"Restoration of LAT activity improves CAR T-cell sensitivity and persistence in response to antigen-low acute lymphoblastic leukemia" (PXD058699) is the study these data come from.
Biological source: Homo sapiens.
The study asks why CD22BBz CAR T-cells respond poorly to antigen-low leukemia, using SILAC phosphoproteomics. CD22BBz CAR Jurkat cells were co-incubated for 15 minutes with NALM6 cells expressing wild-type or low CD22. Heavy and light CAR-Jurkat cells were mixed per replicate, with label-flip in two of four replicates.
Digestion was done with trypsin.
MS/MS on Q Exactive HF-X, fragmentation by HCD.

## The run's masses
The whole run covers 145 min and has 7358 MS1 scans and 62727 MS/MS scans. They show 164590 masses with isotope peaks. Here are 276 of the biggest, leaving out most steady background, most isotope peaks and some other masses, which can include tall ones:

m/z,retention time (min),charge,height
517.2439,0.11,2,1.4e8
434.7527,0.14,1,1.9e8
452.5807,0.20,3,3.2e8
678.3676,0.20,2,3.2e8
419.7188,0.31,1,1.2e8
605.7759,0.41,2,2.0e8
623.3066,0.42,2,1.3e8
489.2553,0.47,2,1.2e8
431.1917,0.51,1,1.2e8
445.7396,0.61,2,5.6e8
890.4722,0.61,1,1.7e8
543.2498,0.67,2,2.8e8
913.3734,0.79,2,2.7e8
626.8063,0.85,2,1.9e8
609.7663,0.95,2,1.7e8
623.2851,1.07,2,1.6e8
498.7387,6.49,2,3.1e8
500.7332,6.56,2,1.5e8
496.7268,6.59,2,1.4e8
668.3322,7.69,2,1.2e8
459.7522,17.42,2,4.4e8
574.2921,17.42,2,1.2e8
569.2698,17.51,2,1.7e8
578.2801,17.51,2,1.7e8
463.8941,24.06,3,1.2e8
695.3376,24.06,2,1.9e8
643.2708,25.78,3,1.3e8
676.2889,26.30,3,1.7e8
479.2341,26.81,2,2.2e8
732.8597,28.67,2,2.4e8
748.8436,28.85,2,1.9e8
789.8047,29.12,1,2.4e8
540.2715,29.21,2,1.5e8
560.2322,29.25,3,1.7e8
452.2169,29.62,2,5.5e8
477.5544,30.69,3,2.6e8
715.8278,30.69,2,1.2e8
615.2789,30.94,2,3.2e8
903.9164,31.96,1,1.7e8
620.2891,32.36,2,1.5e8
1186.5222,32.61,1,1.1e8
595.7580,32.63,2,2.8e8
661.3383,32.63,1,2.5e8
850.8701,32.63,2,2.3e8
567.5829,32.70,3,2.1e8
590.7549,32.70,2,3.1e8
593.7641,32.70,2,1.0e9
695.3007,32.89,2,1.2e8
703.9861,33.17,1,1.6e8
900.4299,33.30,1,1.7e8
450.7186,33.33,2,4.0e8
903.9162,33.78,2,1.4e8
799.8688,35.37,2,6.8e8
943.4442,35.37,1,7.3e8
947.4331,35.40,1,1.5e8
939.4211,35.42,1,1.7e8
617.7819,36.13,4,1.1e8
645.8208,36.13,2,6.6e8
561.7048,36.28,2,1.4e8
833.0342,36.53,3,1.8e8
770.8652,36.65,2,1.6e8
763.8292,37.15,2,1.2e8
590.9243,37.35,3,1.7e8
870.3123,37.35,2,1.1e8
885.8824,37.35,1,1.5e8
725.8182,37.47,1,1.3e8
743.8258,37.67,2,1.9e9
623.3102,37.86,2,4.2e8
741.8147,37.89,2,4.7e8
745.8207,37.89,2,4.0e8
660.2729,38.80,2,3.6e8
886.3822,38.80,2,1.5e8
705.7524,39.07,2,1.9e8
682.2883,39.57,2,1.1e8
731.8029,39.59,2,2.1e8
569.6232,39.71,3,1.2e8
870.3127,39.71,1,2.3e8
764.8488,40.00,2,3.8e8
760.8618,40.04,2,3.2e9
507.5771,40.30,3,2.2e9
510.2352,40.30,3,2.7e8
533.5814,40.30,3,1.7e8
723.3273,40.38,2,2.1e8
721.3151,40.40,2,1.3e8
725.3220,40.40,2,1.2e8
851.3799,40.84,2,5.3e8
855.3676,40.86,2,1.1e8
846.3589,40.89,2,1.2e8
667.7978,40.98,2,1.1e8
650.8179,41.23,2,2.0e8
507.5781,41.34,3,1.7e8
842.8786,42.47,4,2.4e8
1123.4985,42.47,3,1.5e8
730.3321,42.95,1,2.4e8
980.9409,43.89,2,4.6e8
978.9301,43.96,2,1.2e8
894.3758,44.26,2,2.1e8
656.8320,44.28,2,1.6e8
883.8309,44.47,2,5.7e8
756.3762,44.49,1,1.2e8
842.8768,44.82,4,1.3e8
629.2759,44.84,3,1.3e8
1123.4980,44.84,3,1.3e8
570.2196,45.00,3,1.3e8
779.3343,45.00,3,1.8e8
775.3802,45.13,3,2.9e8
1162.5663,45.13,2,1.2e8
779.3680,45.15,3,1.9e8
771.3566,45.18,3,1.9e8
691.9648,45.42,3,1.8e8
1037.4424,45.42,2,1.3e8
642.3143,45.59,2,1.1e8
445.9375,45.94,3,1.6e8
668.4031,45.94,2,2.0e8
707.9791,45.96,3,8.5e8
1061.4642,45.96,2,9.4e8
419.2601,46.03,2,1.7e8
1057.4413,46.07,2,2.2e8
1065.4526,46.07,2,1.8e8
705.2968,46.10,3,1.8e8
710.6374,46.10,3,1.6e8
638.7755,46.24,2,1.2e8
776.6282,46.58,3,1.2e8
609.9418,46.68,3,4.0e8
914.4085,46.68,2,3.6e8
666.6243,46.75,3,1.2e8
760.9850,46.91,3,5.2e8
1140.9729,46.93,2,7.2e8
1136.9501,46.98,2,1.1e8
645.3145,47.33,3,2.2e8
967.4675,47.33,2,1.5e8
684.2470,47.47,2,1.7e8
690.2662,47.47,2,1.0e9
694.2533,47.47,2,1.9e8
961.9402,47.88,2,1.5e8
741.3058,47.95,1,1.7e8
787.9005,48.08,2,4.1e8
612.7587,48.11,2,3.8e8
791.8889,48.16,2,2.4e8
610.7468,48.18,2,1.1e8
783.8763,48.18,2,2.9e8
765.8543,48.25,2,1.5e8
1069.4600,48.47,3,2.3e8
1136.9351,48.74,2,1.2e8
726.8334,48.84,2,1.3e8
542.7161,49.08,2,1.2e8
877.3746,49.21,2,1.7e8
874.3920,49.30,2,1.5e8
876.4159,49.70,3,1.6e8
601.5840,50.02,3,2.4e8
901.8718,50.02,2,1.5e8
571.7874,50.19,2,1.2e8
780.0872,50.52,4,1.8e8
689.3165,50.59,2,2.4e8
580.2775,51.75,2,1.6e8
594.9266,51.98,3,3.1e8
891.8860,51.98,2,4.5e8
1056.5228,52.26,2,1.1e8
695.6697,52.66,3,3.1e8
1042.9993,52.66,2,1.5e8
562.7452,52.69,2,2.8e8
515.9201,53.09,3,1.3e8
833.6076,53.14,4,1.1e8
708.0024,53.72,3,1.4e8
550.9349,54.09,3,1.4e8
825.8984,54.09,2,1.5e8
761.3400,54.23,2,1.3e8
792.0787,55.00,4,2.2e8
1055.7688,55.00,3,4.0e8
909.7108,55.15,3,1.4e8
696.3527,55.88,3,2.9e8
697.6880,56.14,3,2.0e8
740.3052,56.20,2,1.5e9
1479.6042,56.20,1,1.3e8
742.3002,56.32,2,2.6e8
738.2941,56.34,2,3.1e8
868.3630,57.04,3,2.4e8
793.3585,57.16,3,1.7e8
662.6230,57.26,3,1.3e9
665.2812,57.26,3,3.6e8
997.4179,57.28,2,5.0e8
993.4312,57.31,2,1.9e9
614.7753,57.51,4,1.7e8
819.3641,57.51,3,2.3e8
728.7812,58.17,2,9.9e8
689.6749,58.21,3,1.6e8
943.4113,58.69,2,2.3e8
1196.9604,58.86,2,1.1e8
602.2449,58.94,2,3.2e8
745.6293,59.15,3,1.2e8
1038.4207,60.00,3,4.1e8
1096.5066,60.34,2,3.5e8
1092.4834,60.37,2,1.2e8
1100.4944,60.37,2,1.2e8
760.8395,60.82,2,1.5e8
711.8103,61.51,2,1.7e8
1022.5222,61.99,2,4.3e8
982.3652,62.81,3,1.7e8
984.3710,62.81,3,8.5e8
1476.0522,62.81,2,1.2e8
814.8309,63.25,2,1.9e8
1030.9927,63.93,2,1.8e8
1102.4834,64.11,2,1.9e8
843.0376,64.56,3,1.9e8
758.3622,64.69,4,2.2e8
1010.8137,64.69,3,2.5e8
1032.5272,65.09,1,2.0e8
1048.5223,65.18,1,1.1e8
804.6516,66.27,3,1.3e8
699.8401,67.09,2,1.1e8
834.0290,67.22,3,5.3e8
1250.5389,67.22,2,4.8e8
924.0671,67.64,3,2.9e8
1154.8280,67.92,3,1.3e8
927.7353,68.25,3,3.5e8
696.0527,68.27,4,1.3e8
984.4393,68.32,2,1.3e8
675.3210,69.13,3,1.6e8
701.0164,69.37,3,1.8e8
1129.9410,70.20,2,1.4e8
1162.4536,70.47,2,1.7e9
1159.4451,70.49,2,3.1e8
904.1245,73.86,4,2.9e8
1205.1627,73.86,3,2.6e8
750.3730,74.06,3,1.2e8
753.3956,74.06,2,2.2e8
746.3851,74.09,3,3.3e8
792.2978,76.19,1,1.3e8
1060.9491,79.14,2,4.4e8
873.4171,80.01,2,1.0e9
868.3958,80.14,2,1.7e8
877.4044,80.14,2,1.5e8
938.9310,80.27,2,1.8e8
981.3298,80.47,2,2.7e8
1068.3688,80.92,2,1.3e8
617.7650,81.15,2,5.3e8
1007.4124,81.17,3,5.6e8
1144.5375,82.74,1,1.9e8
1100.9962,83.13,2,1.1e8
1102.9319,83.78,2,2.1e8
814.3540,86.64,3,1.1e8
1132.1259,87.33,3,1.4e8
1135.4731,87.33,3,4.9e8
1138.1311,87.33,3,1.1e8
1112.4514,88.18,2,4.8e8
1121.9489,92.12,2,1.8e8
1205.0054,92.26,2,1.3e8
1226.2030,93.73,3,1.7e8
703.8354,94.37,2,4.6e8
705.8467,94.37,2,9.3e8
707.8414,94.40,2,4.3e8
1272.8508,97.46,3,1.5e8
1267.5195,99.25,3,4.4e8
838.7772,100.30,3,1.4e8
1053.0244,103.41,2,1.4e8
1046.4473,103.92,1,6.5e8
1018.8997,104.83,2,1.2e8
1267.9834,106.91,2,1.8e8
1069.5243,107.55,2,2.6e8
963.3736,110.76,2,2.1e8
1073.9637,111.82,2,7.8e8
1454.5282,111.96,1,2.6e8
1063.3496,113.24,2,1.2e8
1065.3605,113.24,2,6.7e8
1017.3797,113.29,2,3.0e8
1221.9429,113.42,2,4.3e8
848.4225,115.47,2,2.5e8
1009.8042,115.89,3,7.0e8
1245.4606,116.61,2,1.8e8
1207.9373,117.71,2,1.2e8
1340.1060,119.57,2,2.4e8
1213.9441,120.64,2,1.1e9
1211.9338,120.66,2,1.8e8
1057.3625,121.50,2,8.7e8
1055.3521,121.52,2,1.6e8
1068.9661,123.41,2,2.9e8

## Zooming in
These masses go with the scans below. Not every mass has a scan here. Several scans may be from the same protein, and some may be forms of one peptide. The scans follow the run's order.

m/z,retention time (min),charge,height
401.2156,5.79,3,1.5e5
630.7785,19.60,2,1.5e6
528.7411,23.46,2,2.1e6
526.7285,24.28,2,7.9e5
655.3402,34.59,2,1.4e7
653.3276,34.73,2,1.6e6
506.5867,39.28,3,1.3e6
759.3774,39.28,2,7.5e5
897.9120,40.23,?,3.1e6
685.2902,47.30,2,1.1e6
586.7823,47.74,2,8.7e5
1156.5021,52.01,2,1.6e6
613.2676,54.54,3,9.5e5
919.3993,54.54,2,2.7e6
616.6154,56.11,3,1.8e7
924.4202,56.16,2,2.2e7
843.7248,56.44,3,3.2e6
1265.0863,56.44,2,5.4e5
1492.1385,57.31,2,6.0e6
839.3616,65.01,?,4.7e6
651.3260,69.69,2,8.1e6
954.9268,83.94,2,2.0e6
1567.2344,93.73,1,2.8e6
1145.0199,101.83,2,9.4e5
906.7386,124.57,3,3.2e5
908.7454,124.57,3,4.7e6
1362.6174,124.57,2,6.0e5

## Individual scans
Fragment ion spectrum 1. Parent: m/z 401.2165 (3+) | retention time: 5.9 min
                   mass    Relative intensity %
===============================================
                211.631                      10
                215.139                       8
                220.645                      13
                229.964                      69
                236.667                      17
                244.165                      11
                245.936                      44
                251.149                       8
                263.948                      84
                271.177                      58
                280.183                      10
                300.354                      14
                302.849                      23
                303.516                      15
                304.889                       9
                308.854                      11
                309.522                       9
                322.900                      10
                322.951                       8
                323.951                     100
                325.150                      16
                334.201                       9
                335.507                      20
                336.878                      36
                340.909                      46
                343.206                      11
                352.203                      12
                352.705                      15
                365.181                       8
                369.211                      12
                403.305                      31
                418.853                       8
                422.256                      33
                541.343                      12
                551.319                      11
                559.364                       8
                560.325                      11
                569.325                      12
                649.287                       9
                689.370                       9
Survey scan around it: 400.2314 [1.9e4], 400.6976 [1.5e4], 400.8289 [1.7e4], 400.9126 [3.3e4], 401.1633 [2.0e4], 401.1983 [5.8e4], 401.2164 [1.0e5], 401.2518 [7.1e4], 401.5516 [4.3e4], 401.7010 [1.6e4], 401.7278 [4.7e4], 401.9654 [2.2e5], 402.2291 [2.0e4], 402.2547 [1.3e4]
Peptide candidates: {"R(+6)HS(ph)VTLPSSK(+4)": "40%", "R(+6)HSVT(ph)LPSSK(+4)": "15%"}
Source protein: mRNA decay activator protein ZFP36L1 (ZFP36L1, Q07352), if the peptide is right
Assignments for the first candidate: 211.631 = y4^2+, 325.150 = b5-H2O^2+, 369.211 = b3-H3PO4, 422.256 = y4, 569.325 = b5-H3PO4, 649.287 = b5-H2O

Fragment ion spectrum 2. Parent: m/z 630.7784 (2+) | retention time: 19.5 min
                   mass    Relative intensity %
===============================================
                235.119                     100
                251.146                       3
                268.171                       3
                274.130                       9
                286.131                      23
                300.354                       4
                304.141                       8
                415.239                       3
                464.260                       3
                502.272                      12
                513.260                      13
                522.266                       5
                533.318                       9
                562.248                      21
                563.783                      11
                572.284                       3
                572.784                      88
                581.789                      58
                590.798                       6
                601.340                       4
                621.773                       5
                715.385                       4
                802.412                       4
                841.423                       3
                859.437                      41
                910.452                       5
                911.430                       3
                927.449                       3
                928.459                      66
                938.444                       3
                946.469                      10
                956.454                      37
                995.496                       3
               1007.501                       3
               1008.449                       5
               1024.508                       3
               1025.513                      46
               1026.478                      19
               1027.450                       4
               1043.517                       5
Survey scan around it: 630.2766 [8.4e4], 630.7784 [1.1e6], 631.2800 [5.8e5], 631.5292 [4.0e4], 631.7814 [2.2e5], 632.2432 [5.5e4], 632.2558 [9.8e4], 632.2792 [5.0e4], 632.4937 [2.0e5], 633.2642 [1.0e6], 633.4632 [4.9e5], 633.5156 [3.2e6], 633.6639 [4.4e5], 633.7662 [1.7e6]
Peptide candidates: {"HPS(ph)GSNVSFSR(+6)": "99%"}
Source protein: Transmembrane protein 94 (TMEM94, Q12767)
Assignments: 235.119 = b2, 251.146 = y2-NH3, 268.171 = y2, 304.141 = b3-H3PO4, 415.239 = y3, 502.272 = y4, 513.260 = y10-H3PO4^2+, 562.248 = y10^2+, 581.789 = precursor-H3PO4^2+, 601.340 = y5, 621.773 = precursor-H2O^2+, 715.385 = y6, 802.412 = y7, 841.423 = y8-H2O, 859.437 = y8, 928.459 = y9-H3PO4, 1025.513 = y10-H3PO4

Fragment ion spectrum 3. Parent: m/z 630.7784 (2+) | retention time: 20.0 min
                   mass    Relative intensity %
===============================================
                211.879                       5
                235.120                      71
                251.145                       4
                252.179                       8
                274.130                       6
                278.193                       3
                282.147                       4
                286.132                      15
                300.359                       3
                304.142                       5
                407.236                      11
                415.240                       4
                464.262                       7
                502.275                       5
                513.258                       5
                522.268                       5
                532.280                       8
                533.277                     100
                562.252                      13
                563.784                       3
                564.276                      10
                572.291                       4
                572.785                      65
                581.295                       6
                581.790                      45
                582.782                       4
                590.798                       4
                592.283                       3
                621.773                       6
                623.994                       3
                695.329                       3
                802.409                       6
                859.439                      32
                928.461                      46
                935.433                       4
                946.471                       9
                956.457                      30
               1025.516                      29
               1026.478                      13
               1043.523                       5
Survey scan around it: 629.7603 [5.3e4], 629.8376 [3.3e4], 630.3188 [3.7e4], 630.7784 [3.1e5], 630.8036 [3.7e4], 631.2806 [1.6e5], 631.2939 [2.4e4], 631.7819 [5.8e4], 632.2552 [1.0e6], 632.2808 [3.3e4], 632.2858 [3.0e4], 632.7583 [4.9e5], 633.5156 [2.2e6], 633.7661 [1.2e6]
Same precursor as scan 2 and at about the same time. Recurring here: that scan's b2, y3, y4, y7, y8 and y10^2+.
Peptide candidates: {"HPS(ph)GSNVSFSR(+6)": "99%"}
Source protein: Transmembrane protein 94 (TMEM94, Q12767)
Assignments: 235.120 = b2, 251.145 = y2-NH3, 304.142 = b3-H3PO4, 415.240 = y3, 502.275 = y4, 513.258 = y10-H3PO4^2+, 562.252 = y10^2+, 581.790 = precursor-H3PO4^2+, 621.773 = precursor-H2O^2+, 802.409 = y7, 859.439 = y8, 928.461 = y9-H3PO4, 1025.516 = y10-H3PO4

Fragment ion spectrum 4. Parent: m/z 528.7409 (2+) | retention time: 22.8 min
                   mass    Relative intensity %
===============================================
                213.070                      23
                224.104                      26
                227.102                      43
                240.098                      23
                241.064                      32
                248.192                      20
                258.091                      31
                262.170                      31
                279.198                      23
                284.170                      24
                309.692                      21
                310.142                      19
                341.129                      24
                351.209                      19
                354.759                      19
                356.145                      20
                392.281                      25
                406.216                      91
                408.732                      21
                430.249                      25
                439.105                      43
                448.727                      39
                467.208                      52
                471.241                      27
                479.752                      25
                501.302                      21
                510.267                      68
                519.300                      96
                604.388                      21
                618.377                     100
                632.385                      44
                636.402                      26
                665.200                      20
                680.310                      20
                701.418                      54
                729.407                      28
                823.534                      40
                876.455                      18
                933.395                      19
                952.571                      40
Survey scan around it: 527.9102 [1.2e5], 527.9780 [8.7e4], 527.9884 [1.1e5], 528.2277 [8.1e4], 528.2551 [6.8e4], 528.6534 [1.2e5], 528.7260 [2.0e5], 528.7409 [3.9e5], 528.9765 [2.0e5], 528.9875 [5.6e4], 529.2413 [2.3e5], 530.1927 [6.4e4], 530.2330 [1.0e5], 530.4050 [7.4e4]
Peptide candidates: {"C(cam)PT(ph)PEIQK(+4)": "99%"}
Source protein: Ubiquitin carboxyl-terminal hydrolase 8 (USP8, P40818)
Assignments: 258.091 = b2, 262.170 = y2-NH3, 279.198 = y2, 309.692 = y5^2+, 341.129 = b3-H3PO4, 351.209 = y6-H3PO4^2+, 392.281 = y3, 439.105 = b3, 448.727 = y7^2+, 479.752 = precursor-H3PO4^2+, 618.377 = y5, 665.200 = b5, 680.310 = b6-H3PO4, 701.418 = y6-H3PO4

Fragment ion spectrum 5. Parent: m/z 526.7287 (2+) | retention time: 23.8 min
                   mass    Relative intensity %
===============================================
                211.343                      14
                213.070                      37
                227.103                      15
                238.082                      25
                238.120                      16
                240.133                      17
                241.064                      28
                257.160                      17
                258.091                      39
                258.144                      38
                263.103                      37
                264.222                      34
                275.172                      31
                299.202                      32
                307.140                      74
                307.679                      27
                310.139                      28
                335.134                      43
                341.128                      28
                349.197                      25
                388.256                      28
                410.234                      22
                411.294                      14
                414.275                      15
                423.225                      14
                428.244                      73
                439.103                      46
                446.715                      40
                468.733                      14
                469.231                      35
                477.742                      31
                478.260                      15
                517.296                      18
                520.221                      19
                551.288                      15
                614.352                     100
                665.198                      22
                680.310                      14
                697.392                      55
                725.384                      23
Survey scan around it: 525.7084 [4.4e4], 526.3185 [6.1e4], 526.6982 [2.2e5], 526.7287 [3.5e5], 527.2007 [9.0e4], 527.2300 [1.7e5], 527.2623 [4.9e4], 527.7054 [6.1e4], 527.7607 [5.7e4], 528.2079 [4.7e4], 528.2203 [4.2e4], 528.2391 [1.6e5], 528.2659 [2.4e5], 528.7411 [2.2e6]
Compared with scan 4, the neutral mass is about 4.02 Da lighter. Shared peaks include scan 4's b2, b3 and b5. Shifted by that mass, divided by the ion's charge: that scan's y2 to 275.172, y3 to 388.256, y5 to 614.352, y5^2+ to 307.679, y7^2+ to 446.715.
Peptide candidates: {"C(cam)PT(ph)PEIQK": "99%"}
Source protein: Ubiquitin carboxyl-terminal hydrolase 8 (USP8, P40818)
Assignments: 227.103 = internal-PE, 257.160 = y2-H2O, 258.091 = b2, 258.144 = y2-NH3, 275.172 = y2, 307.679 = y5^2+, 341.128 = b3-H3PO4, 349.197 = y6-H3PO4^2+, 388.256 = y3, 439.103 = b3, 446.715 = y7^2+, 477.742 = precursor-H3PO4^2+, 517.296 = y4, 614.352 = y5, 665.198 = b5, 680.310 = b6-H3PO4, 697.392 = y6-H3PO4

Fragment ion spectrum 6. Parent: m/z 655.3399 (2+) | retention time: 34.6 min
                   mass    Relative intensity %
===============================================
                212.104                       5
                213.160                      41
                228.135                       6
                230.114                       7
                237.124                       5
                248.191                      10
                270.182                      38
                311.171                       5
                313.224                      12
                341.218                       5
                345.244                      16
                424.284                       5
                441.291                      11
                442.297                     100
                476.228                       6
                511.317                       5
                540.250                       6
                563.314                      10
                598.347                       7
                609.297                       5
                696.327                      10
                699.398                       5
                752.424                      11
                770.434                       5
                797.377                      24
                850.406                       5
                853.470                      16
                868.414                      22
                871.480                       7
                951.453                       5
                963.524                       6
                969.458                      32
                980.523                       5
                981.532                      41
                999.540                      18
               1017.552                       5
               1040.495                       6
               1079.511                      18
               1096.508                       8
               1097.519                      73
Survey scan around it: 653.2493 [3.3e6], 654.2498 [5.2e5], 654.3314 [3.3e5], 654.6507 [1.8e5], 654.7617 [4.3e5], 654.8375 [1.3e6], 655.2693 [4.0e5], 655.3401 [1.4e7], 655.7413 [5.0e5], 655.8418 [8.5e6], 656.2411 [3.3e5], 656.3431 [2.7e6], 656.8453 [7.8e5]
Peptide candidates: {"LVGATATSS(ph)PPPK(+4)": "98%"}
Source protein: UAP56-interacting factor (FYTTD1, Q96QD9)
Assignments: 212.104 = internal-GAT-H2O, 213.160 = b2, 228.135 = internal-VGA, 230.114 = internal-GAT, 248.191 = y2, 270.182 = b3, 313.224 = a4, 341.218 = b4, 345.244 = y3, 424.284 = y4-H2O, 442.297 = y4, 476.228 = y9-H2O^2+, 511.317 = y5-H3PO4, 598.347 = y6-H3PO4, 609.297 = y5, 696.327 = y6, 699.398 = y7-H3PO4, 770.434 = y8-H3PO4, 797.377 = y7, 850.406 = y8-H2O, 868.414 = y8, 871.480 = y9-H3PO4, 951.453 = y9-H2O, 969.458 = y9, 999.540 = y11-H3PO4, 1040.495 = y10, 1079.511 = y11-H2O, 1097.519 = y11

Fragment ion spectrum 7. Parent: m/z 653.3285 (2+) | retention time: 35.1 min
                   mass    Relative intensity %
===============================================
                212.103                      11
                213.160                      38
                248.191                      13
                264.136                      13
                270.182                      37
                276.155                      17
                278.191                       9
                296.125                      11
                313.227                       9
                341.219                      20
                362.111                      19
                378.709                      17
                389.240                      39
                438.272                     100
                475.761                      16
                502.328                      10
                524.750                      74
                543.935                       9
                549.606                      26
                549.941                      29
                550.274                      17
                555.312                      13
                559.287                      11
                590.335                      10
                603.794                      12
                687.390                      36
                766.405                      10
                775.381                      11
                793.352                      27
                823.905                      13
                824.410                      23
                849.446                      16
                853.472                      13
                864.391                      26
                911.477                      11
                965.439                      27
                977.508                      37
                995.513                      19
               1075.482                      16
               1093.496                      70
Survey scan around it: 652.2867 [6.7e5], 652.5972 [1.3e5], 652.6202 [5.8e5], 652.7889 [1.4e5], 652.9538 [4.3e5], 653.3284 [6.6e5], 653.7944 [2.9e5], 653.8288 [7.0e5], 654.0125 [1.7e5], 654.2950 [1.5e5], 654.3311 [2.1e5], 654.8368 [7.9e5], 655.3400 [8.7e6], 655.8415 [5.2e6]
Relative to scan 6, this peptide measures about 4.02 Da lighter. Shared peaks include that scan's b2, b3 and b4. Moved by the same mass: that scan's y4 to 438.272, y7 to 793.352, y8 to 864.391, y11 to 1093.496.
Peptide candidates: {"LVGATATSS(ph)PPPK": "60%", "LVGATATS(ph)SPPPK": "20%", "LVGATAT(ph)SSPPPK": "20%"}
Source protein: UAP56-interacting factor (FYTTD1, Q96QD9)
Assignments for the first candidate: 213.160 = b2, 270.182 = b3, 313.227 = a4, 341.219 = b4, 362.111 = internal-S(ph)PP, 438.272 = y4, 766.405 = y8-H3PO4, 793.352 = y7, 864.391 = y8, 965.439 = b10, 995.513 = y11-H3PO4, 1075.482 = y11-H2O, 1093.496 = y11

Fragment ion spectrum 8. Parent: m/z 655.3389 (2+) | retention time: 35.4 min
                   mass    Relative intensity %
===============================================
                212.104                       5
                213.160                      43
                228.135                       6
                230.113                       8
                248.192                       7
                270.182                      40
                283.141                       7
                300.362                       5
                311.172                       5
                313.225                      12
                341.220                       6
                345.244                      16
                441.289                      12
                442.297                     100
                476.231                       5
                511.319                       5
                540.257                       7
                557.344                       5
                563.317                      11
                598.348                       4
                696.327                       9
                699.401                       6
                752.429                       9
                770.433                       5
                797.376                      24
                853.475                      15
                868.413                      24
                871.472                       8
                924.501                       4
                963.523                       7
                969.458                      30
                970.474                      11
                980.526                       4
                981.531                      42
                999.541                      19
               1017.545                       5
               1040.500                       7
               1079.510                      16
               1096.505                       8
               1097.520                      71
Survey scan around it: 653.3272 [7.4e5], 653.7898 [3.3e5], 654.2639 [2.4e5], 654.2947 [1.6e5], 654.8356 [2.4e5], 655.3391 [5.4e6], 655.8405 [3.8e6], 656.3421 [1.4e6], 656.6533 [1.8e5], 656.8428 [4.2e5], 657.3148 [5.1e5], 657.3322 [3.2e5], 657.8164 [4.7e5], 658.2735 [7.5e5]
Same precursor as scan 6. The peaks in common include that scan's y3, y4, y6, y7, y8, y9, y10 and y11.
Peptide candidates: {"LVGATATSS(ph)PPPK(+4)": "90%", "LVGATATS(ph)SPPPK(+4)": "5%"}
Source protein: UAP56-interacting factor (FYTTD1, Q96QD9)
Assignments for the first candidate: 212.104 = internal-GAT-H2O, 213.160 = b2, 228.135 = internal-VGA, 230.113 = internal-GAT, 248.192 = y2, 270.182 = b3, 313.225 = a4, 341.220 = b4, 345.244 = y3, 442.297 = y4, 476.231 = y9-H2O^2+, 511.319 = y5-H3PO4, 540.257 = y11-H2O^2+, 598.348 = y6-H3PO4, 696.327 = y6, 699.401 = y7-H3PO4, 770.433 = y8-H3PO4, 797.376 = y7, 868.413 = y8, 969.458 = y9, 999.541 = y11-H3PO4, 1040.500 = y10, 1079.510 = y11-H2O, 1097.520 = y11

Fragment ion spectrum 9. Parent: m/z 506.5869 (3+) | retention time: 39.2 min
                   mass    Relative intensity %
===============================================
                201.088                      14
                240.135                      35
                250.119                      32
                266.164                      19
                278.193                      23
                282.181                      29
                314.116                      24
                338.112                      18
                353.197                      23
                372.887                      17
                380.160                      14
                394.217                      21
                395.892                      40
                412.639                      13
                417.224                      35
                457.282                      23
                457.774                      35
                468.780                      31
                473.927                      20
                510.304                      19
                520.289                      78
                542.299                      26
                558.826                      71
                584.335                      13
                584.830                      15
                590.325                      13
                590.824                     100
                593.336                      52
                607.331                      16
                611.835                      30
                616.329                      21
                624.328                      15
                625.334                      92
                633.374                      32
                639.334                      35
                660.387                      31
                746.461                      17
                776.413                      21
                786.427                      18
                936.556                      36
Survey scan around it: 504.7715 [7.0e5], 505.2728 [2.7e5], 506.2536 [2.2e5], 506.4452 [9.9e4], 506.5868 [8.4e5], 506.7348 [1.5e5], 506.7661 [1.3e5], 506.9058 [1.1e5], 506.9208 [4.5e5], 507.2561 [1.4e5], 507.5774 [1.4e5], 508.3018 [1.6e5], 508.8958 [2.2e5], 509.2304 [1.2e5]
Peptide candidates: {"GIS(ph)PM(ox)NR(+6)PPLSDK(+4)": "99%"}
Source protein: UAP56-interacting factor (FYTTD1, Q96QD9)
Assignments: 240.135 = b3-H3PO4, 266.164 = y2, 338.112 = b3, 353.197 = y3, 394.217 = y10^3+, 468.780 = y8^2+, 473.927 = precursor-H3PO4^3+, 542.299 = y9^2+, 558.826 = y10-CH4SO^2+, 590.824 = y10^2+, 625.334 = y11-H3PO4^2+, 660.387 = y6, 936.556 = y8

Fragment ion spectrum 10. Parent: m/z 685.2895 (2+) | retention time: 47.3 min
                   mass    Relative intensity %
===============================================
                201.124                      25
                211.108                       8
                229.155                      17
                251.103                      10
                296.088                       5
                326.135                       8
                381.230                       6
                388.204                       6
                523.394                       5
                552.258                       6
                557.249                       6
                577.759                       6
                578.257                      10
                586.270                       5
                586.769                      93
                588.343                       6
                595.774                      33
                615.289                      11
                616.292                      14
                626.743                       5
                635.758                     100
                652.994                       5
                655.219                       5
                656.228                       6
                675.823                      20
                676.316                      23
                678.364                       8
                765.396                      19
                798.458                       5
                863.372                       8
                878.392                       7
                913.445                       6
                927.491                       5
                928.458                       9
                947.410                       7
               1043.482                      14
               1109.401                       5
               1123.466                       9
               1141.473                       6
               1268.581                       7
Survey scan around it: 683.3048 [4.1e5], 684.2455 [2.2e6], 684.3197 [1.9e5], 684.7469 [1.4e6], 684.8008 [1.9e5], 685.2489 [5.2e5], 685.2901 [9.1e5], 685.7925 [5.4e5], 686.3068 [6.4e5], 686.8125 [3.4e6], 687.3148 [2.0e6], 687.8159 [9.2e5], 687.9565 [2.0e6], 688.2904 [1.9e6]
Peptide candidates: {"EVDYSDS(ph)LTEK(+4)": "70%", "EVDYS(ph)DSLTEK(+4)": "25%"}
Source protein: SWI/SNF-related matrix-associated actin-dependent regulator of chromatin subfamily A member 4 (SMARCA4, P51532)
Assignments for the first candidate: 201.124 = a2, 211.108 = b2-H2O, 326.135 = b3-H2O, 381.230 = y3, 678.364 = y6-H3PO4, 765.396 = y7-H3PO4, 863.372 = y7, 928.458 = y8-H3PO4, 1043.482 = y9-H3PO4, 1123.466 = y9-H2O, 1141.473 = y9

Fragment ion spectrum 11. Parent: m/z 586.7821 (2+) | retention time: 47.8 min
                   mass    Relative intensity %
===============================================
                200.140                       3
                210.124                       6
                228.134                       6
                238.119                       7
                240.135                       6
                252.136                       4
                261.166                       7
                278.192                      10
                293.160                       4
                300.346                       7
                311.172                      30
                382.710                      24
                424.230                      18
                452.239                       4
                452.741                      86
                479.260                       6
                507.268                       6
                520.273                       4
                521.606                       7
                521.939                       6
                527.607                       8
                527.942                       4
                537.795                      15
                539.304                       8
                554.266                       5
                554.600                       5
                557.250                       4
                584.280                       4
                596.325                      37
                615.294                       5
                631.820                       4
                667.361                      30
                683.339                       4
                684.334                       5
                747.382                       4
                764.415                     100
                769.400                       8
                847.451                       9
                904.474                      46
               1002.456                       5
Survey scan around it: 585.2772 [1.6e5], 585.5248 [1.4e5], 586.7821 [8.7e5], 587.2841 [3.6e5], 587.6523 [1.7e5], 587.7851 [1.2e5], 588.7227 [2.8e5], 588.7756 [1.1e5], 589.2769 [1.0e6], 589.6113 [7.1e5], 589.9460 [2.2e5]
Peptide candidates: {"AVGT(ph)PAGGGFPR(+6)": "99%"}
Source protein: mRNA decay activator protein ZFP36L1 (ZFP36L1, Q07352)
Assignments: 200.140 = a3, 210.124 = b3-H2O, 228.134 = b3, 261.166 = y2-NH3, 278.192 = y2, 311.172 = b4-H3PO4, 382.710 = y8^2+, 424.230 = y9-H3PO4^2+, 452.741 = y10-H3PO4^2+, 479.260 = b6-H3PO4, 537.795 = precursor-H3PO4^2+, 539.304 = y5, 596.325 = y6, 667.361 = y7, 747.382 = y8-NH3, 764.415 = y8, 847.451 = y9-H3PO4, 904.474 = y10-H3PO4, 1002.456 = y10

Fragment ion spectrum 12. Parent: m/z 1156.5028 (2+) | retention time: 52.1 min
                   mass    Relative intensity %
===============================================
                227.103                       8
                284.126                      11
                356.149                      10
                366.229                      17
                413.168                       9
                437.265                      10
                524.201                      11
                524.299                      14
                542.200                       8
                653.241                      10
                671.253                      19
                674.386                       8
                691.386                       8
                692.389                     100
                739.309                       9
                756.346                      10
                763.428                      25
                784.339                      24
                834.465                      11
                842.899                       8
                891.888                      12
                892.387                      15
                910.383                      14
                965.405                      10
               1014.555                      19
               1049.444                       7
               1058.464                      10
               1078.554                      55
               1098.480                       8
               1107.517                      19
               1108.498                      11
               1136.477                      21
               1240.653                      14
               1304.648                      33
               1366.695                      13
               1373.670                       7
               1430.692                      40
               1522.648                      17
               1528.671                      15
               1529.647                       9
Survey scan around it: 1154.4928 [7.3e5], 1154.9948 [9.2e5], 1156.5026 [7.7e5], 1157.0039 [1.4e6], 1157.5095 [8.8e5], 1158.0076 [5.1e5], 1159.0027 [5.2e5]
Peptide candidates: {"GPEEEEIGS(ph)PEPM(ox)AAPASASQK(+4)": "99%"}
Source protein: Kinesin-like protein KIF22 (KIF22, Q14807)
Assignments: 227.103 = internal-PE, 284.126 = b3, 356.149 = internal-PEE, 366.229 = y3, 413.168 = b4, 437.265 = y4, 524.201 = b5-H2O, 524.299 = y5, 653.241 = b6-H2O, 671.253 = b6, 692.389 = y7, 756.346 = a7, 763.428 = y8, 784.339 = b7, 834.465 = y9, 910.383 = b9-H3PO4, 1014.555 = y11-CH4SO, 1078.554 = y11, 1107.517 = precursor-H3PO4^2+, 1136.477 = b11-H3PO4, 1240.653 = y13-CH4SO, 1304.648 = y13, 1373.670 = y14-H3PO4, 1430.692 = y15-H3PO4, 1522.648 = b15-H3PO4, 1528.671 = y15

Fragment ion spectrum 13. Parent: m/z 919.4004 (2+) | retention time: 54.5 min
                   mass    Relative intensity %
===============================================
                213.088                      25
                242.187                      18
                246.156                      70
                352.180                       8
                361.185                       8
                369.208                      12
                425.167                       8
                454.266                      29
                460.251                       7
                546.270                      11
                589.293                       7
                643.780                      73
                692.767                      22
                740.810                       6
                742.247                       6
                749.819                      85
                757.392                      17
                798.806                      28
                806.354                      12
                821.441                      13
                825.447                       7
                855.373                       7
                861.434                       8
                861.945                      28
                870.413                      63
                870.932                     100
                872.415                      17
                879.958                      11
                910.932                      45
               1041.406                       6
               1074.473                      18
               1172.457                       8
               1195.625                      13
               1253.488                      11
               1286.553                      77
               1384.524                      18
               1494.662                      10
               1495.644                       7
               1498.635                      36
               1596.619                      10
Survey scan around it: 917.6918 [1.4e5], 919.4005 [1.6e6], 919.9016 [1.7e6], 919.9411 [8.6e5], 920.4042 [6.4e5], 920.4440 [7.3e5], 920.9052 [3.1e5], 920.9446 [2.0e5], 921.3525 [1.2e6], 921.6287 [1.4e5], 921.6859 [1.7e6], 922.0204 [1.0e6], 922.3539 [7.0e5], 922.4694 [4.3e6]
Peptide candidates: {"KIPDPDSDDVS(ph)EVDAR": "99%"}
Source protein: SWI/SNF-related matrix-associated actin-dependent regulator of chromatin subfamily A member 4 (SMARCA4, P51532)
Assignments: 213.088 = internal-PD, 242.187 = b2, 246.156 = y2, 361.185 = y3, 425.167 = internal-PDPD, 454.266 = b4, 460.251 = y4, 589.293 = y5, 643.780 = y12-H3PO4^2+, 692.767 = y12^2+, 749.819 = y14-H3PO4^2+, 757.392 = y7-H3PO4, 798.806 = y14^2+, 806.354 = y15-H3PO4^2+, 855.373 = y7, 870.413 = precursor-H3PO4^2+, 872.415 = y8-H3PO4, 1074.473 = y10-H3PO4, 1172.457 = y10, 1286.553 = y12-H3PO4, 1384.524 = y12, 1494.662 = b14-H3PO4, 1498.635 = y14-H3PO4, 1596.619 = y14

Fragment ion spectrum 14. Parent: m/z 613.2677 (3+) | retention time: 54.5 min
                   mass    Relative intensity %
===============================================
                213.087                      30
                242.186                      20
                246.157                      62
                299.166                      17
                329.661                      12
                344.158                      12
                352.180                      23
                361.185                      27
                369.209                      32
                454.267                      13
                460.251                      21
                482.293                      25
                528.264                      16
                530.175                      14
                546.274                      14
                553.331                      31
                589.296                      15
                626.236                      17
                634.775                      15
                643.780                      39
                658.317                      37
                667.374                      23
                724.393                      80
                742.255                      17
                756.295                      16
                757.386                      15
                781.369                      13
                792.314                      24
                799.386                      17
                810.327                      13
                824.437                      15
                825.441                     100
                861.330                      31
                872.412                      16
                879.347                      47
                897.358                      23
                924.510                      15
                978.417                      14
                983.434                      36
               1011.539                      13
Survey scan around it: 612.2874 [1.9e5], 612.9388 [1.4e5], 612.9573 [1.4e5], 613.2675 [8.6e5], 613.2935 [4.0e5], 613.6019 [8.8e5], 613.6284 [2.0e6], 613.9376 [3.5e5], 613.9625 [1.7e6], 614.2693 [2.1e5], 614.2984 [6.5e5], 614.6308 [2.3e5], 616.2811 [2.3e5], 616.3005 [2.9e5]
The same neutral mass as scan 13, at another charge and at about the same time. The peaks in common include that scan's b2, b4, y2, y3, y4 and y5.
Peptide candidates: {"KIPDPDSDDVS(ph)EVDAR": "99%"}
Source protein: SWI/SNF-related matrix-associated actin-dependent regulator of chromatin subfamily A member 4 (SMARCA4, P51532)
Assignments: 242.186 = b2, 246.157 = y2, 329.661 = y6-H3PO4^2+, 344.158 = y3-NH3, 361.185 = y3, 454.267 = b4, 460.251 = y4, 530.175 = internal-PDSDD, 589.296 = y5, 643.780 = y12-H3PO4^2+, 658.317 = y6-H3PO4, 756.295 = y6, 757.386 = y7-H3PO4, 872.412 = y8-H3PO4, 983.434 = b9

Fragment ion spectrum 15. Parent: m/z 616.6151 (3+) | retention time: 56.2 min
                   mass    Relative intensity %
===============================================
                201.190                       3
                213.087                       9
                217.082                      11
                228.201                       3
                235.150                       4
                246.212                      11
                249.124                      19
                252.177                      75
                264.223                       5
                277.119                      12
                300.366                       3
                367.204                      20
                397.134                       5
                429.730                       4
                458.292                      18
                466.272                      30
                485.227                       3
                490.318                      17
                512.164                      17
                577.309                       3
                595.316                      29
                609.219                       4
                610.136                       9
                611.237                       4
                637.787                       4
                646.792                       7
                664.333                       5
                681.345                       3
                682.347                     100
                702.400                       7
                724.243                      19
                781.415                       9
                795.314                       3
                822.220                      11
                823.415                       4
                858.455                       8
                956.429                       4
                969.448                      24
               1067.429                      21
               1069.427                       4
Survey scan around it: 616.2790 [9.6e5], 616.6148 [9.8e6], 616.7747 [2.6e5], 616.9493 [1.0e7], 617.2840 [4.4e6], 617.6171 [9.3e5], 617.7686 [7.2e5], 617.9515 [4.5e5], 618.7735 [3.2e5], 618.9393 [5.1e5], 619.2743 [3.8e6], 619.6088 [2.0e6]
Peptide candidates: {"K(+4)IPDPDS(ph)DDVSEVDAR(+6)": "99%"}
Source protein: SWI/SNF-related matrix-associated actin-dependent regulator of chromatin subfamily A member 4 (SMARCA4, P51532)
Assignments: 213.087 = internal-PD, 217.082 = internal-SE, 228.201 = b2-H2O, 235.150 = y2-NH3, 246.212 = b2, 252.177 = y2, 367.204 = y3, 458.292 = b4, 466.272 = y4, 485.227 = b9-H3PO4^2+, 577.309 = y5-H2O, 595.316 = y5, 610.136 = internal-PDS(ph)DD, 646.792 = y12-H3PO4^2+, 664.333 = y6-H2O, 682.347 = y6, 781.415 = y7, 969.448 = b9-H3PO4, 1067.429 = b9

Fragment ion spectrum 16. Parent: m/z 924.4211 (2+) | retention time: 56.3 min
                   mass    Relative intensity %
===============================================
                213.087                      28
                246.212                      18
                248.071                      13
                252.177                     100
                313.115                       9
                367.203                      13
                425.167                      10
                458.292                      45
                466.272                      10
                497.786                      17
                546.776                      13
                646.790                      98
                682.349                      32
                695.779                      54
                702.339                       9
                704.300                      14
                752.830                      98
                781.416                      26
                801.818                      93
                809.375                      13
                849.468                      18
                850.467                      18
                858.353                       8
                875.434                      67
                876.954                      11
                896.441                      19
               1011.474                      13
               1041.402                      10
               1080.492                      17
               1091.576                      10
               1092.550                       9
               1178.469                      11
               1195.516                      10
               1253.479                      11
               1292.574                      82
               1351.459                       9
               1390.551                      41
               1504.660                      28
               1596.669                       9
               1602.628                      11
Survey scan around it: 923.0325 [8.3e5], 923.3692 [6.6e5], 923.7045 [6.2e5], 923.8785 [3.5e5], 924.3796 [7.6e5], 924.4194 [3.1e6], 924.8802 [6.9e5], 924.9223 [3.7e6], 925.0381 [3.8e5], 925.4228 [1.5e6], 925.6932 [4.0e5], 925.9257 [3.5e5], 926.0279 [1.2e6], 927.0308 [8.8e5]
Same neutral mass as scan 15, in a different charge state and at about the same time. Recurring here: that scan's b2, b4, y2, y3, y4, y6 and y7.
Peptide candidates: {"K(+4)IPDPDS(ph)DDVSEVDAR(+6)": "99%"}
Source protein: SWI/SNF-related matrix-associated actin-dependent regulator of chromatin subfamily A member 4 (SMARCA4, P51532)
Assignments: 213.087 = internal-PD, 246.212 = b2, 252.177 = y2, 367.203 = y3, 425.167 = internal-PDPD, 458.292 = b4, 466.272 = y4, 646.790 = y12-H3PO4^2+, 682.349 = y6, 695.779 = y12^2+, 704.300 = y13-H3PO4^2+, 752.830 = y14-H3PO4^2+, 781.416 = y7, 801.818 = y14^2+, 809.375 = y15-H3PO4^2+, 858.353 = y15^2+, 875.434 = precursor-H3PO4^2+, 896.441 = y8, 1011.474 = y9, 1080.492 = y10-H3PO4, 1178.469 = y10, 1195.516 = y11-H3PO4, 1292.574 = y12-H3PO4, 1390.551 = y12, 1504.660 = y14-H3PO4, 1596.669 = b14, 1602.628 = y14

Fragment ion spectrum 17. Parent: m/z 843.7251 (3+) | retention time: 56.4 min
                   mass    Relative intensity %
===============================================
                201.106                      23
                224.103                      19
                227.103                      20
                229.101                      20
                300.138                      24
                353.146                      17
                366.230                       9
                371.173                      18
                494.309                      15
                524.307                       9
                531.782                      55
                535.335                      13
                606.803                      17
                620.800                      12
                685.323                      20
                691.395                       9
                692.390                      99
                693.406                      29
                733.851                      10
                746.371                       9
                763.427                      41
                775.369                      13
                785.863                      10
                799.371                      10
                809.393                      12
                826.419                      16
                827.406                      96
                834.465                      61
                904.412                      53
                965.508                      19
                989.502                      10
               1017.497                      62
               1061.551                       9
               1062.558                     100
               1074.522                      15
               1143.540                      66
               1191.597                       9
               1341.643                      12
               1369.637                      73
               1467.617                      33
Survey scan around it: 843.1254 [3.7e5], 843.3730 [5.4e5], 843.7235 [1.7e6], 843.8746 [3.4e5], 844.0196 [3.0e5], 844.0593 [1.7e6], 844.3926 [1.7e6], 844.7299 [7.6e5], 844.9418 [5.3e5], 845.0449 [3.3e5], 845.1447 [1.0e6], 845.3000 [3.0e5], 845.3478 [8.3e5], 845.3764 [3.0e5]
Compared with scan 12, this peptide measures about 217.16 Da heavier. The peaks in common include that scan's y3, y7, y8 and y9.
Peptide candidates: {"AR(+6)GPEEEEIGS(ph)PEPMAAPASASQK(+4)": "99%"}
Source protein: Kinesin-like protein KIF22 (KIF22, Q14807)
Assignments: 201.106 = internal-PM-CO, 227.103 = internal-PE, 229.101 = internal-PM, 300.138 = internal-PMA, 366.230 = y3, 371.173 = internal-PMAA, 531.782 = y11^2+, 620.800 = b12-H3PO4^2+, 685.323 = b13-H3PO4^2+, 692.390 = y7, 733.851 = b14-H3PO4^2+, 763.427 = y8, 775.369 = b7, 799.371 = b15-H3PO4^2+, 834.465 = y9, 904.412 = b8, 965.508 = y10, 989.502 = a9, 1017.497 = b9, 1062.558 = y11, 1074.522 = b10, 1143.540 = b11-H3PO4, 1191.597 = y12, 1369.637 = b13-H3PO4, 1467.617 = b13

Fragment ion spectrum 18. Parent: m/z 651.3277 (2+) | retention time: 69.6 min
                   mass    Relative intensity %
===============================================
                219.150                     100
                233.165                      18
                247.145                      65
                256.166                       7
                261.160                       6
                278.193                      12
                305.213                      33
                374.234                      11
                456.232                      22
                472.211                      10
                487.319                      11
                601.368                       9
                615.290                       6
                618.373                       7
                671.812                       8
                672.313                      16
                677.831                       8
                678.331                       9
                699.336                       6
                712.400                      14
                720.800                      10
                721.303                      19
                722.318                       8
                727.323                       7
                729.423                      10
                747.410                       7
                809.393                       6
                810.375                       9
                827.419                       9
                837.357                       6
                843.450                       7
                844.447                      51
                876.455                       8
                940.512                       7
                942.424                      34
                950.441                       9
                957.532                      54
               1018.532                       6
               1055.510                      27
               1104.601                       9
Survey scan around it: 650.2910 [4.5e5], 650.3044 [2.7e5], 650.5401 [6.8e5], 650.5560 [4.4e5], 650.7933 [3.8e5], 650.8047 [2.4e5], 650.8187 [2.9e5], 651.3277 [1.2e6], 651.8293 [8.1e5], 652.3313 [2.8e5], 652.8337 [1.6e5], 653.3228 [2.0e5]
Peptide candidates: {"VFIDQNLS(ph)PGK(+4)": "99%"}
Source protein: Transcription factor Dp-1 (TFDP1, Q14186)
Assignments: 219.150 = a2, 233.165 = internal-FI-CO, 247.145 = b2, 261.160 = internal-FI, 305.213 = y3, 374.234 = y4-H3PO4, 472.211 = y4, 487.319 = y5-H3PO4, 699.336 = y6, 729.423 = y7-H3PO4, 809.393 = y7-H2O, 810.375 = y7-NH3, 844.447 = y8-H3PO4, 942.424 = y8, 957.532 = y9-H3PO4, 1055.510 = y9, 1104.601 = y10-H3PO4

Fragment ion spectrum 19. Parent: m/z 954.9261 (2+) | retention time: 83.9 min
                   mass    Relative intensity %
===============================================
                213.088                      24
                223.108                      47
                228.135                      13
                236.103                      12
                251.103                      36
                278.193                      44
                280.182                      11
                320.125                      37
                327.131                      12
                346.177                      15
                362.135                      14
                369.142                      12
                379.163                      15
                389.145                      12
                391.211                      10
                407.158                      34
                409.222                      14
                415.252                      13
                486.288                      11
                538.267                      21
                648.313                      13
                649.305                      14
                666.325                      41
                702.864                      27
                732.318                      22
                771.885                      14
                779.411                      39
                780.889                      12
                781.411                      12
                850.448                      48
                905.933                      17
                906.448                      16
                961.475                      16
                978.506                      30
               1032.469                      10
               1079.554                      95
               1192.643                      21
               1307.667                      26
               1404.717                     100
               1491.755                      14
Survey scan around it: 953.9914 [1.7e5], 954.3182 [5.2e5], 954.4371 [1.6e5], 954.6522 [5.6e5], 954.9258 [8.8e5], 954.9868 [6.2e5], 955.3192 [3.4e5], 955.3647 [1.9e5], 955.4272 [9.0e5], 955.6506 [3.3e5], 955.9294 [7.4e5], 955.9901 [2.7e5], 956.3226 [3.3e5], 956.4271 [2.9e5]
Peptide candidates: {"SYS(ph)SPDITQAIQEEEK(+4)": "80%", "SYSS(ph)PDITQAIQEEEK(+4)": "20%"}
Source protein: Ubiquitin carboxyl-terminal hydrolase 8 (USP8, P40818)
Assignments for the first candidate: 213.088 = internal-PD, 223.108 = a2, 251.103 = b2, 280.182 = y2, 320.125 = b3-H3PO4, 391.211 = y3-H2O, 407.158 = b4-H3PO4, 409.222 = y3, 538.267 = y4, 648.313 = y5-H2O, 649.305 = y5-NH3, 666.325 = y5, 702.864 = y12^2+, 732.318 = b7-H3PO4, 779.411 = y6, 780.889 = y14-H3PO4^2+, 850.448 = y7, 905.933 = precursor-H3PO4^2+, 961.475 = y8-NH3, 978.506 = y8, 1032.469 = b10-H3PO4, 1079.554 = y9, 1192.643 = y10, 1307.667 = y11, 1404.717 = y12, 1491.755 = y13

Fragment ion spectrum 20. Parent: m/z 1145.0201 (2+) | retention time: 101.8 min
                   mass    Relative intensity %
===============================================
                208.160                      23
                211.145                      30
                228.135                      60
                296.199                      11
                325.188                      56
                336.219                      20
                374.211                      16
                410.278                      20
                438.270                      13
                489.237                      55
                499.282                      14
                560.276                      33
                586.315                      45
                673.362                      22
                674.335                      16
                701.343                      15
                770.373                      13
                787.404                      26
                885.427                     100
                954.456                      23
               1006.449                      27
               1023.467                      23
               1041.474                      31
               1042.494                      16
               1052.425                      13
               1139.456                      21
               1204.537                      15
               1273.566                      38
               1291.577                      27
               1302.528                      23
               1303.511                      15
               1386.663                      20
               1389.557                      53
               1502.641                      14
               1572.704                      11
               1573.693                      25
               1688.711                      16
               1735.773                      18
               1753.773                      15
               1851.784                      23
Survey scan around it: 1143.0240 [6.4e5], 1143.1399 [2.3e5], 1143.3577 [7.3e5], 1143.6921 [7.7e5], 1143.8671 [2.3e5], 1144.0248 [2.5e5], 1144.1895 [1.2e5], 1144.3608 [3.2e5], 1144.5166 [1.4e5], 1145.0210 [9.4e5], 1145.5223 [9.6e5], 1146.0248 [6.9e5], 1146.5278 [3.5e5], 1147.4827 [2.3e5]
Peptide candidates: {"INPIYDALSYSS(ph)PSDSYQGK(+4)": "98%"}
Source protein: Nectin-2 (NECTIN2, Q92692)
Assignments: 208.160 = y2, 211.145 = internal-PI, 228.135 = b2, 325.188 = b3, 336.219 = y3, 374.211 = internal-PIY, 410.278 = a4, 438.270 = b4, 489.237 = internal-PIYD, 499.282 = y4, 560.276 = internal-PIYDA, 586.315 = y5, 673.362 = internal-PIYDAL, 701.343 = y6, 770.373 = b7-NH3, 787.404 = b7, 885.427 = y8, 954.456 = y9-H3PO4, 1041.474 = y10-H3PO4, 1052.425 = y9, 1139.456 = y10, 1204.537 = y11-H3PO4, 1291.577 = y12-H3PO4, 1302.528 = y11, 1389.557 = y12, 1502.641 = y13, 1573.693 = y14, 1688.711 = y15, 1851.784 = y16

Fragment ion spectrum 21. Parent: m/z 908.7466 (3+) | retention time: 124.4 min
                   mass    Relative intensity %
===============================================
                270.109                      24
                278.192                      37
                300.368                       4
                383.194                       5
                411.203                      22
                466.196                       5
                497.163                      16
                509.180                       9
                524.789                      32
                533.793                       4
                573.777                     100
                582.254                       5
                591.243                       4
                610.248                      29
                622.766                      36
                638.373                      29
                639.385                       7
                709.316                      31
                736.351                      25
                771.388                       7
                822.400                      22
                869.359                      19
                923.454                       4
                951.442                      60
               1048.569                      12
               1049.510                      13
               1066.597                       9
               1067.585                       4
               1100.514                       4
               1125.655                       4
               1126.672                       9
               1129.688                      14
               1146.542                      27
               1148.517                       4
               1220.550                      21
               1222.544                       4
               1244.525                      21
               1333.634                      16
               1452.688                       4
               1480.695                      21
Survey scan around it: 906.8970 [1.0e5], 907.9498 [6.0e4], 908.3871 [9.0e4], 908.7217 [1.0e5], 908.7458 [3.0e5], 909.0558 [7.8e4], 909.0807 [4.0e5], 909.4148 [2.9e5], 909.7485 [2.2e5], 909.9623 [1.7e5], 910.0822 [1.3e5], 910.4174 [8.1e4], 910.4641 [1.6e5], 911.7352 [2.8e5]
Peptide candidates: {"DDEHIVLEPGDLFPPFS(ph)PPPS(ph)PR(+6)": "99%"}
Source protein: Transmembrane protein 94 (TMEM94, Q12767)
Assignments: 270.109 = internal-PGD, 278.192 = y2, 383.194 = internal-PGDL, 497.163 = b4, 509.180 = internal-PPFS(ph), 573.777 = y10-H3PO4^2+, 582.254 = a5, 610.248 = b5, 622.766 = y10^2+, 638.373 = y6-H3PO4, 709.316 = b6, 736.351 = y6, 822.400 = b7, 923.454 = a8, 951.442 = b8, 1146.542 = y10-H3PO4, 1220.550 = b11, 1244.525 = y10, 1333.634 = b12, 1480.695 = b13

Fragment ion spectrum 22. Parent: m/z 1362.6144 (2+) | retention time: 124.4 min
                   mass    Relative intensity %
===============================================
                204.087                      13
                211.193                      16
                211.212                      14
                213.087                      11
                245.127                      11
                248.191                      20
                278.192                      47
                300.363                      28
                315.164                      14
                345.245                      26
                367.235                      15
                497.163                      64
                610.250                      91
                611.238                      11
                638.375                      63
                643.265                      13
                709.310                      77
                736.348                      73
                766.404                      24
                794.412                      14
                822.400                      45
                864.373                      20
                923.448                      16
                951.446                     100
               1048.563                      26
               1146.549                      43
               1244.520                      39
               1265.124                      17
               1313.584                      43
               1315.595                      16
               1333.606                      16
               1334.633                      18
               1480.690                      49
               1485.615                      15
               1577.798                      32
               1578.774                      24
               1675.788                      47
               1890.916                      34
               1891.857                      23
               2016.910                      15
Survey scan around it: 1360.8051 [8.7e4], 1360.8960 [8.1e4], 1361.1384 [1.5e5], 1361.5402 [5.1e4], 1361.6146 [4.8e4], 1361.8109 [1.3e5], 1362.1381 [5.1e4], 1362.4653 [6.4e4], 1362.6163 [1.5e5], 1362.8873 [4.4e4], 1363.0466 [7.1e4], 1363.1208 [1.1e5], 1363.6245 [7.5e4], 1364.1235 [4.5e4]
The same neutral mass as scan 21, in a different charge state and at about the same time. Recurring here: that scan's b6, b7, b8, b12, b13, y2, y6 and y10.
Peptide candidates: {"DDEHIVLEPGDLFPPFS(ph)PPPS(ph)PR(+6)": "90%"}
Source protein: Transmembrane protein 94 (TMEM94, Q12767)
Assignments: 245.127 = internal-FP, 278.192 = y2, 497.163 = b4, 610.250 = b5, 638.375 = y6-H3PO4, 709.310 = b6, 736.348 = y6, 822.400 = b7, 923.448 = a8, 951.446 = b8, 1146.549 = y10-H3PO4, 1244.520 = y10, 1315.595 = b12-H2O, 1333.606 = b12, 1480.690 = b13, 1675.788 = y15-H3PO4, 1890.916 = b17-H3PO4

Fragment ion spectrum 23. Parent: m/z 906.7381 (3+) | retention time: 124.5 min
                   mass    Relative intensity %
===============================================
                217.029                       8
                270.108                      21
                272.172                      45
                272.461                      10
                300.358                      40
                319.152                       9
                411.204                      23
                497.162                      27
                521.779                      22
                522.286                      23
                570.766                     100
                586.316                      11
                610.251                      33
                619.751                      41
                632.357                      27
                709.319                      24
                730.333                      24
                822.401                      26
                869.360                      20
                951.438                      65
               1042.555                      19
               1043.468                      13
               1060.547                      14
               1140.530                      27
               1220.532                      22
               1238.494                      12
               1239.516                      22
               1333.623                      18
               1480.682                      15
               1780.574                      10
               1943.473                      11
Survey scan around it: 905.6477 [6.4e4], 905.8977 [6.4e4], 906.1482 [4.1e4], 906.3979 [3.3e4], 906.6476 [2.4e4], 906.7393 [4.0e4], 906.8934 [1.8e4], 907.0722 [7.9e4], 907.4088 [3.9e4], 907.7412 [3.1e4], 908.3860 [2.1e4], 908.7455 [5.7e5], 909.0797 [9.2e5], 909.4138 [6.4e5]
Relative to scan 22, the neutral mass is about 6.02 Da lighter. Shared peaks include that scan's b4, b5, b6, b7, b8, b12 and b13. Shifted by that mass: that scan's y2 to 272.172, y6 to 730.333, y10 to 1238.494.
Peptide candidates: {"DDEHIVLEPGDLFPPFS(ph)PPPS(ph)PR": "99%"}
Source protein: Transmembrane protein 94 (TMEM94, Q12767)
Assignments: 270.108 = internal-PGD, 272.172 = y2, 497.162 = b4, 570.766 = y10-H3PO4^2+, 610.251 = b5, 619.751 = y10^2+, 632.357 = y6-H3PO4, 709.319 = b6, 730.333 = y6, 822.401 = b7, 951.438 = b8, 1043.468 = b18^2+, 1140.530 = b20^2+, 1220.532 = b11, 1238.494 = y10, 1333.623 = b12, 1480.682 = b13

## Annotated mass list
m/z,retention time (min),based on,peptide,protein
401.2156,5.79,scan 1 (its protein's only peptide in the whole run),R(+6)HS(ph)VTLPSSK(+4) (only a guess),"ZFP36L1, if the peptide is right (rests on one peptide)"
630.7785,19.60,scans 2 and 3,HPS(ph)GSNVSFSR(+6),TMEM94
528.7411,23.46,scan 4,C(cam)PT(ph)PEIQK(+4),USP8
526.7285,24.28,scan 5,C(cam)PT(ph)PEIQK,USP8
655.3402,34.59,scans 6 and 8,LVGATATSS(ph)PPPK(+4),FYTTD1
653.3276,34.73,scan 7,LVGATATSS(ph)PPPK (site uncertain),FYTTD1
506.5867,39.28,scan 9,GIS(ph)PM(ox)NR(+6)PPLSDK(+4),FYTTD1
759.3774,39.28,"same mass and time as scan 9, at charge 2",GIS(ph)PM(ox)NR(+6)PPLSDK(+4),FYTTD1
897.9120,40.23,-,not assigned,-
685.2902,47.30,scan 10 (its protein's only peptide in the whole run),EVDYSDS(ph)LTEK(+4) (site uncertain),SMARCA4 (rests on one peptide)
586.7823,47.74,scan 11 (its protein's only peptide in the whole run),AVGT(ph)PAGGGFPR(+6),ZFP36L1 (rests on one peptide)
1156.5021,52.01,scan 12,GPEEEEIGS(ph)PEPM(ox)AAPASASQK(+4),KIF22
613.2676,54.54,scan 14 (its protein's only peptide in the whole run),KIPDPDSDDVS(ph)EVDAR,SMARCA4 (rests on one peptide)
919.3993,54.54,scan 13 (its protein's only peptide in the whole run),KIPDPDSDDVS(ph)EVDAR,SMARCA4 (rests on one peptide)
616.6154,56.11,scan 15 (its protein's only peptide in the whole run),K(+4)IPDPDS(ph)DDVSEVDAR(+6),SMARCA4 (rests on one peptide)
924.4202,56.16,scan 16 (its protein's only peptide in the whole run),K(+4)IPDPDS(ph)DDVSEVDAR(+6),SMARCA4 (rests on one peptide)
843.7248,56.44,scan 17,AR(+6)GPEEEEIGS(ph)PEPMAAPASASQK(+4),KIF22
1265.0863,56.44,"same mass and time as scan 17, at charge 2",AR(+6)GPEEEEIGS(ph)PEPMAAPASASQK(+4),KIF22
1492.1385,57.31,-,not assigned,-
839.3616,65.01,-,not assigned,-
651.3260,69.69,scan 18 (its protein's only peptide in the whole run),VFIDQNLS(ph)PGK(+4),TFDP1 (rests on one peptide)
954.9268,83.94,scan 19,SYS(ph)SPDITQAIQEEEK(+4) (site uncertain),USP8
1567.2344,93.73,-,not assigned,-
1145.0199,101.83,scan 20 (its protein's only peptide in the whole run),INPIYDALSYSS(ph)PSDSYQGK(+4),NECTIN2 (rests on one peptide)
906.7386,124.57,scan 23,DDEHIVLEPGDLFPPFS(ph)PPPS(ph)PR,TMEM94
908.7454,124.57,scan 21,DDEHIVLEPGDLFPPFS(ph)PPPS(ph)PR(+6),TMEM94
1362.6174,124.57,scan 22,DDEHIVLEPGDLFPPFS(ph)PPPS(ph)PR(+6),TMEM94

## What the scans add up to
- Scans 2, 3, 21, 22 and 23: 2 peptides of Transmembrane protein 94 (TMEM94, Q12767). These scans cover residues 205-227 and 511-521 of its 1356 residues.
- Scans 4, 5 and 19: 2 peptides of Ubiquitin carboxyl-terminal hydrolase 8 (USP8, P40818). These scans cover residues 575-582 and 716-731 of its 1118 residues.
- Scans 6, 7, 8 and 9: 2 peptides of UAP56-interacting factor (FYTTD1, Q96QD9). These scans cover residues 8-20 and 116-128 of its 318 residues.
- Scans 10, 13, 14, 15 and 16: 2 peptides of SWI/SNF-related matrix-associated actin-dependent regulator of chromatin subfamily A member 4 (SMARCA4, P51532). These scans cover residues 689-704 and 1376-1386 of its 1647 residues.
- Scans 12 and 17: 2 peptides of Kinesin-like protein KIF22 (KIF22, Q14807). These scans cover residues 402-425 of its 665 residues.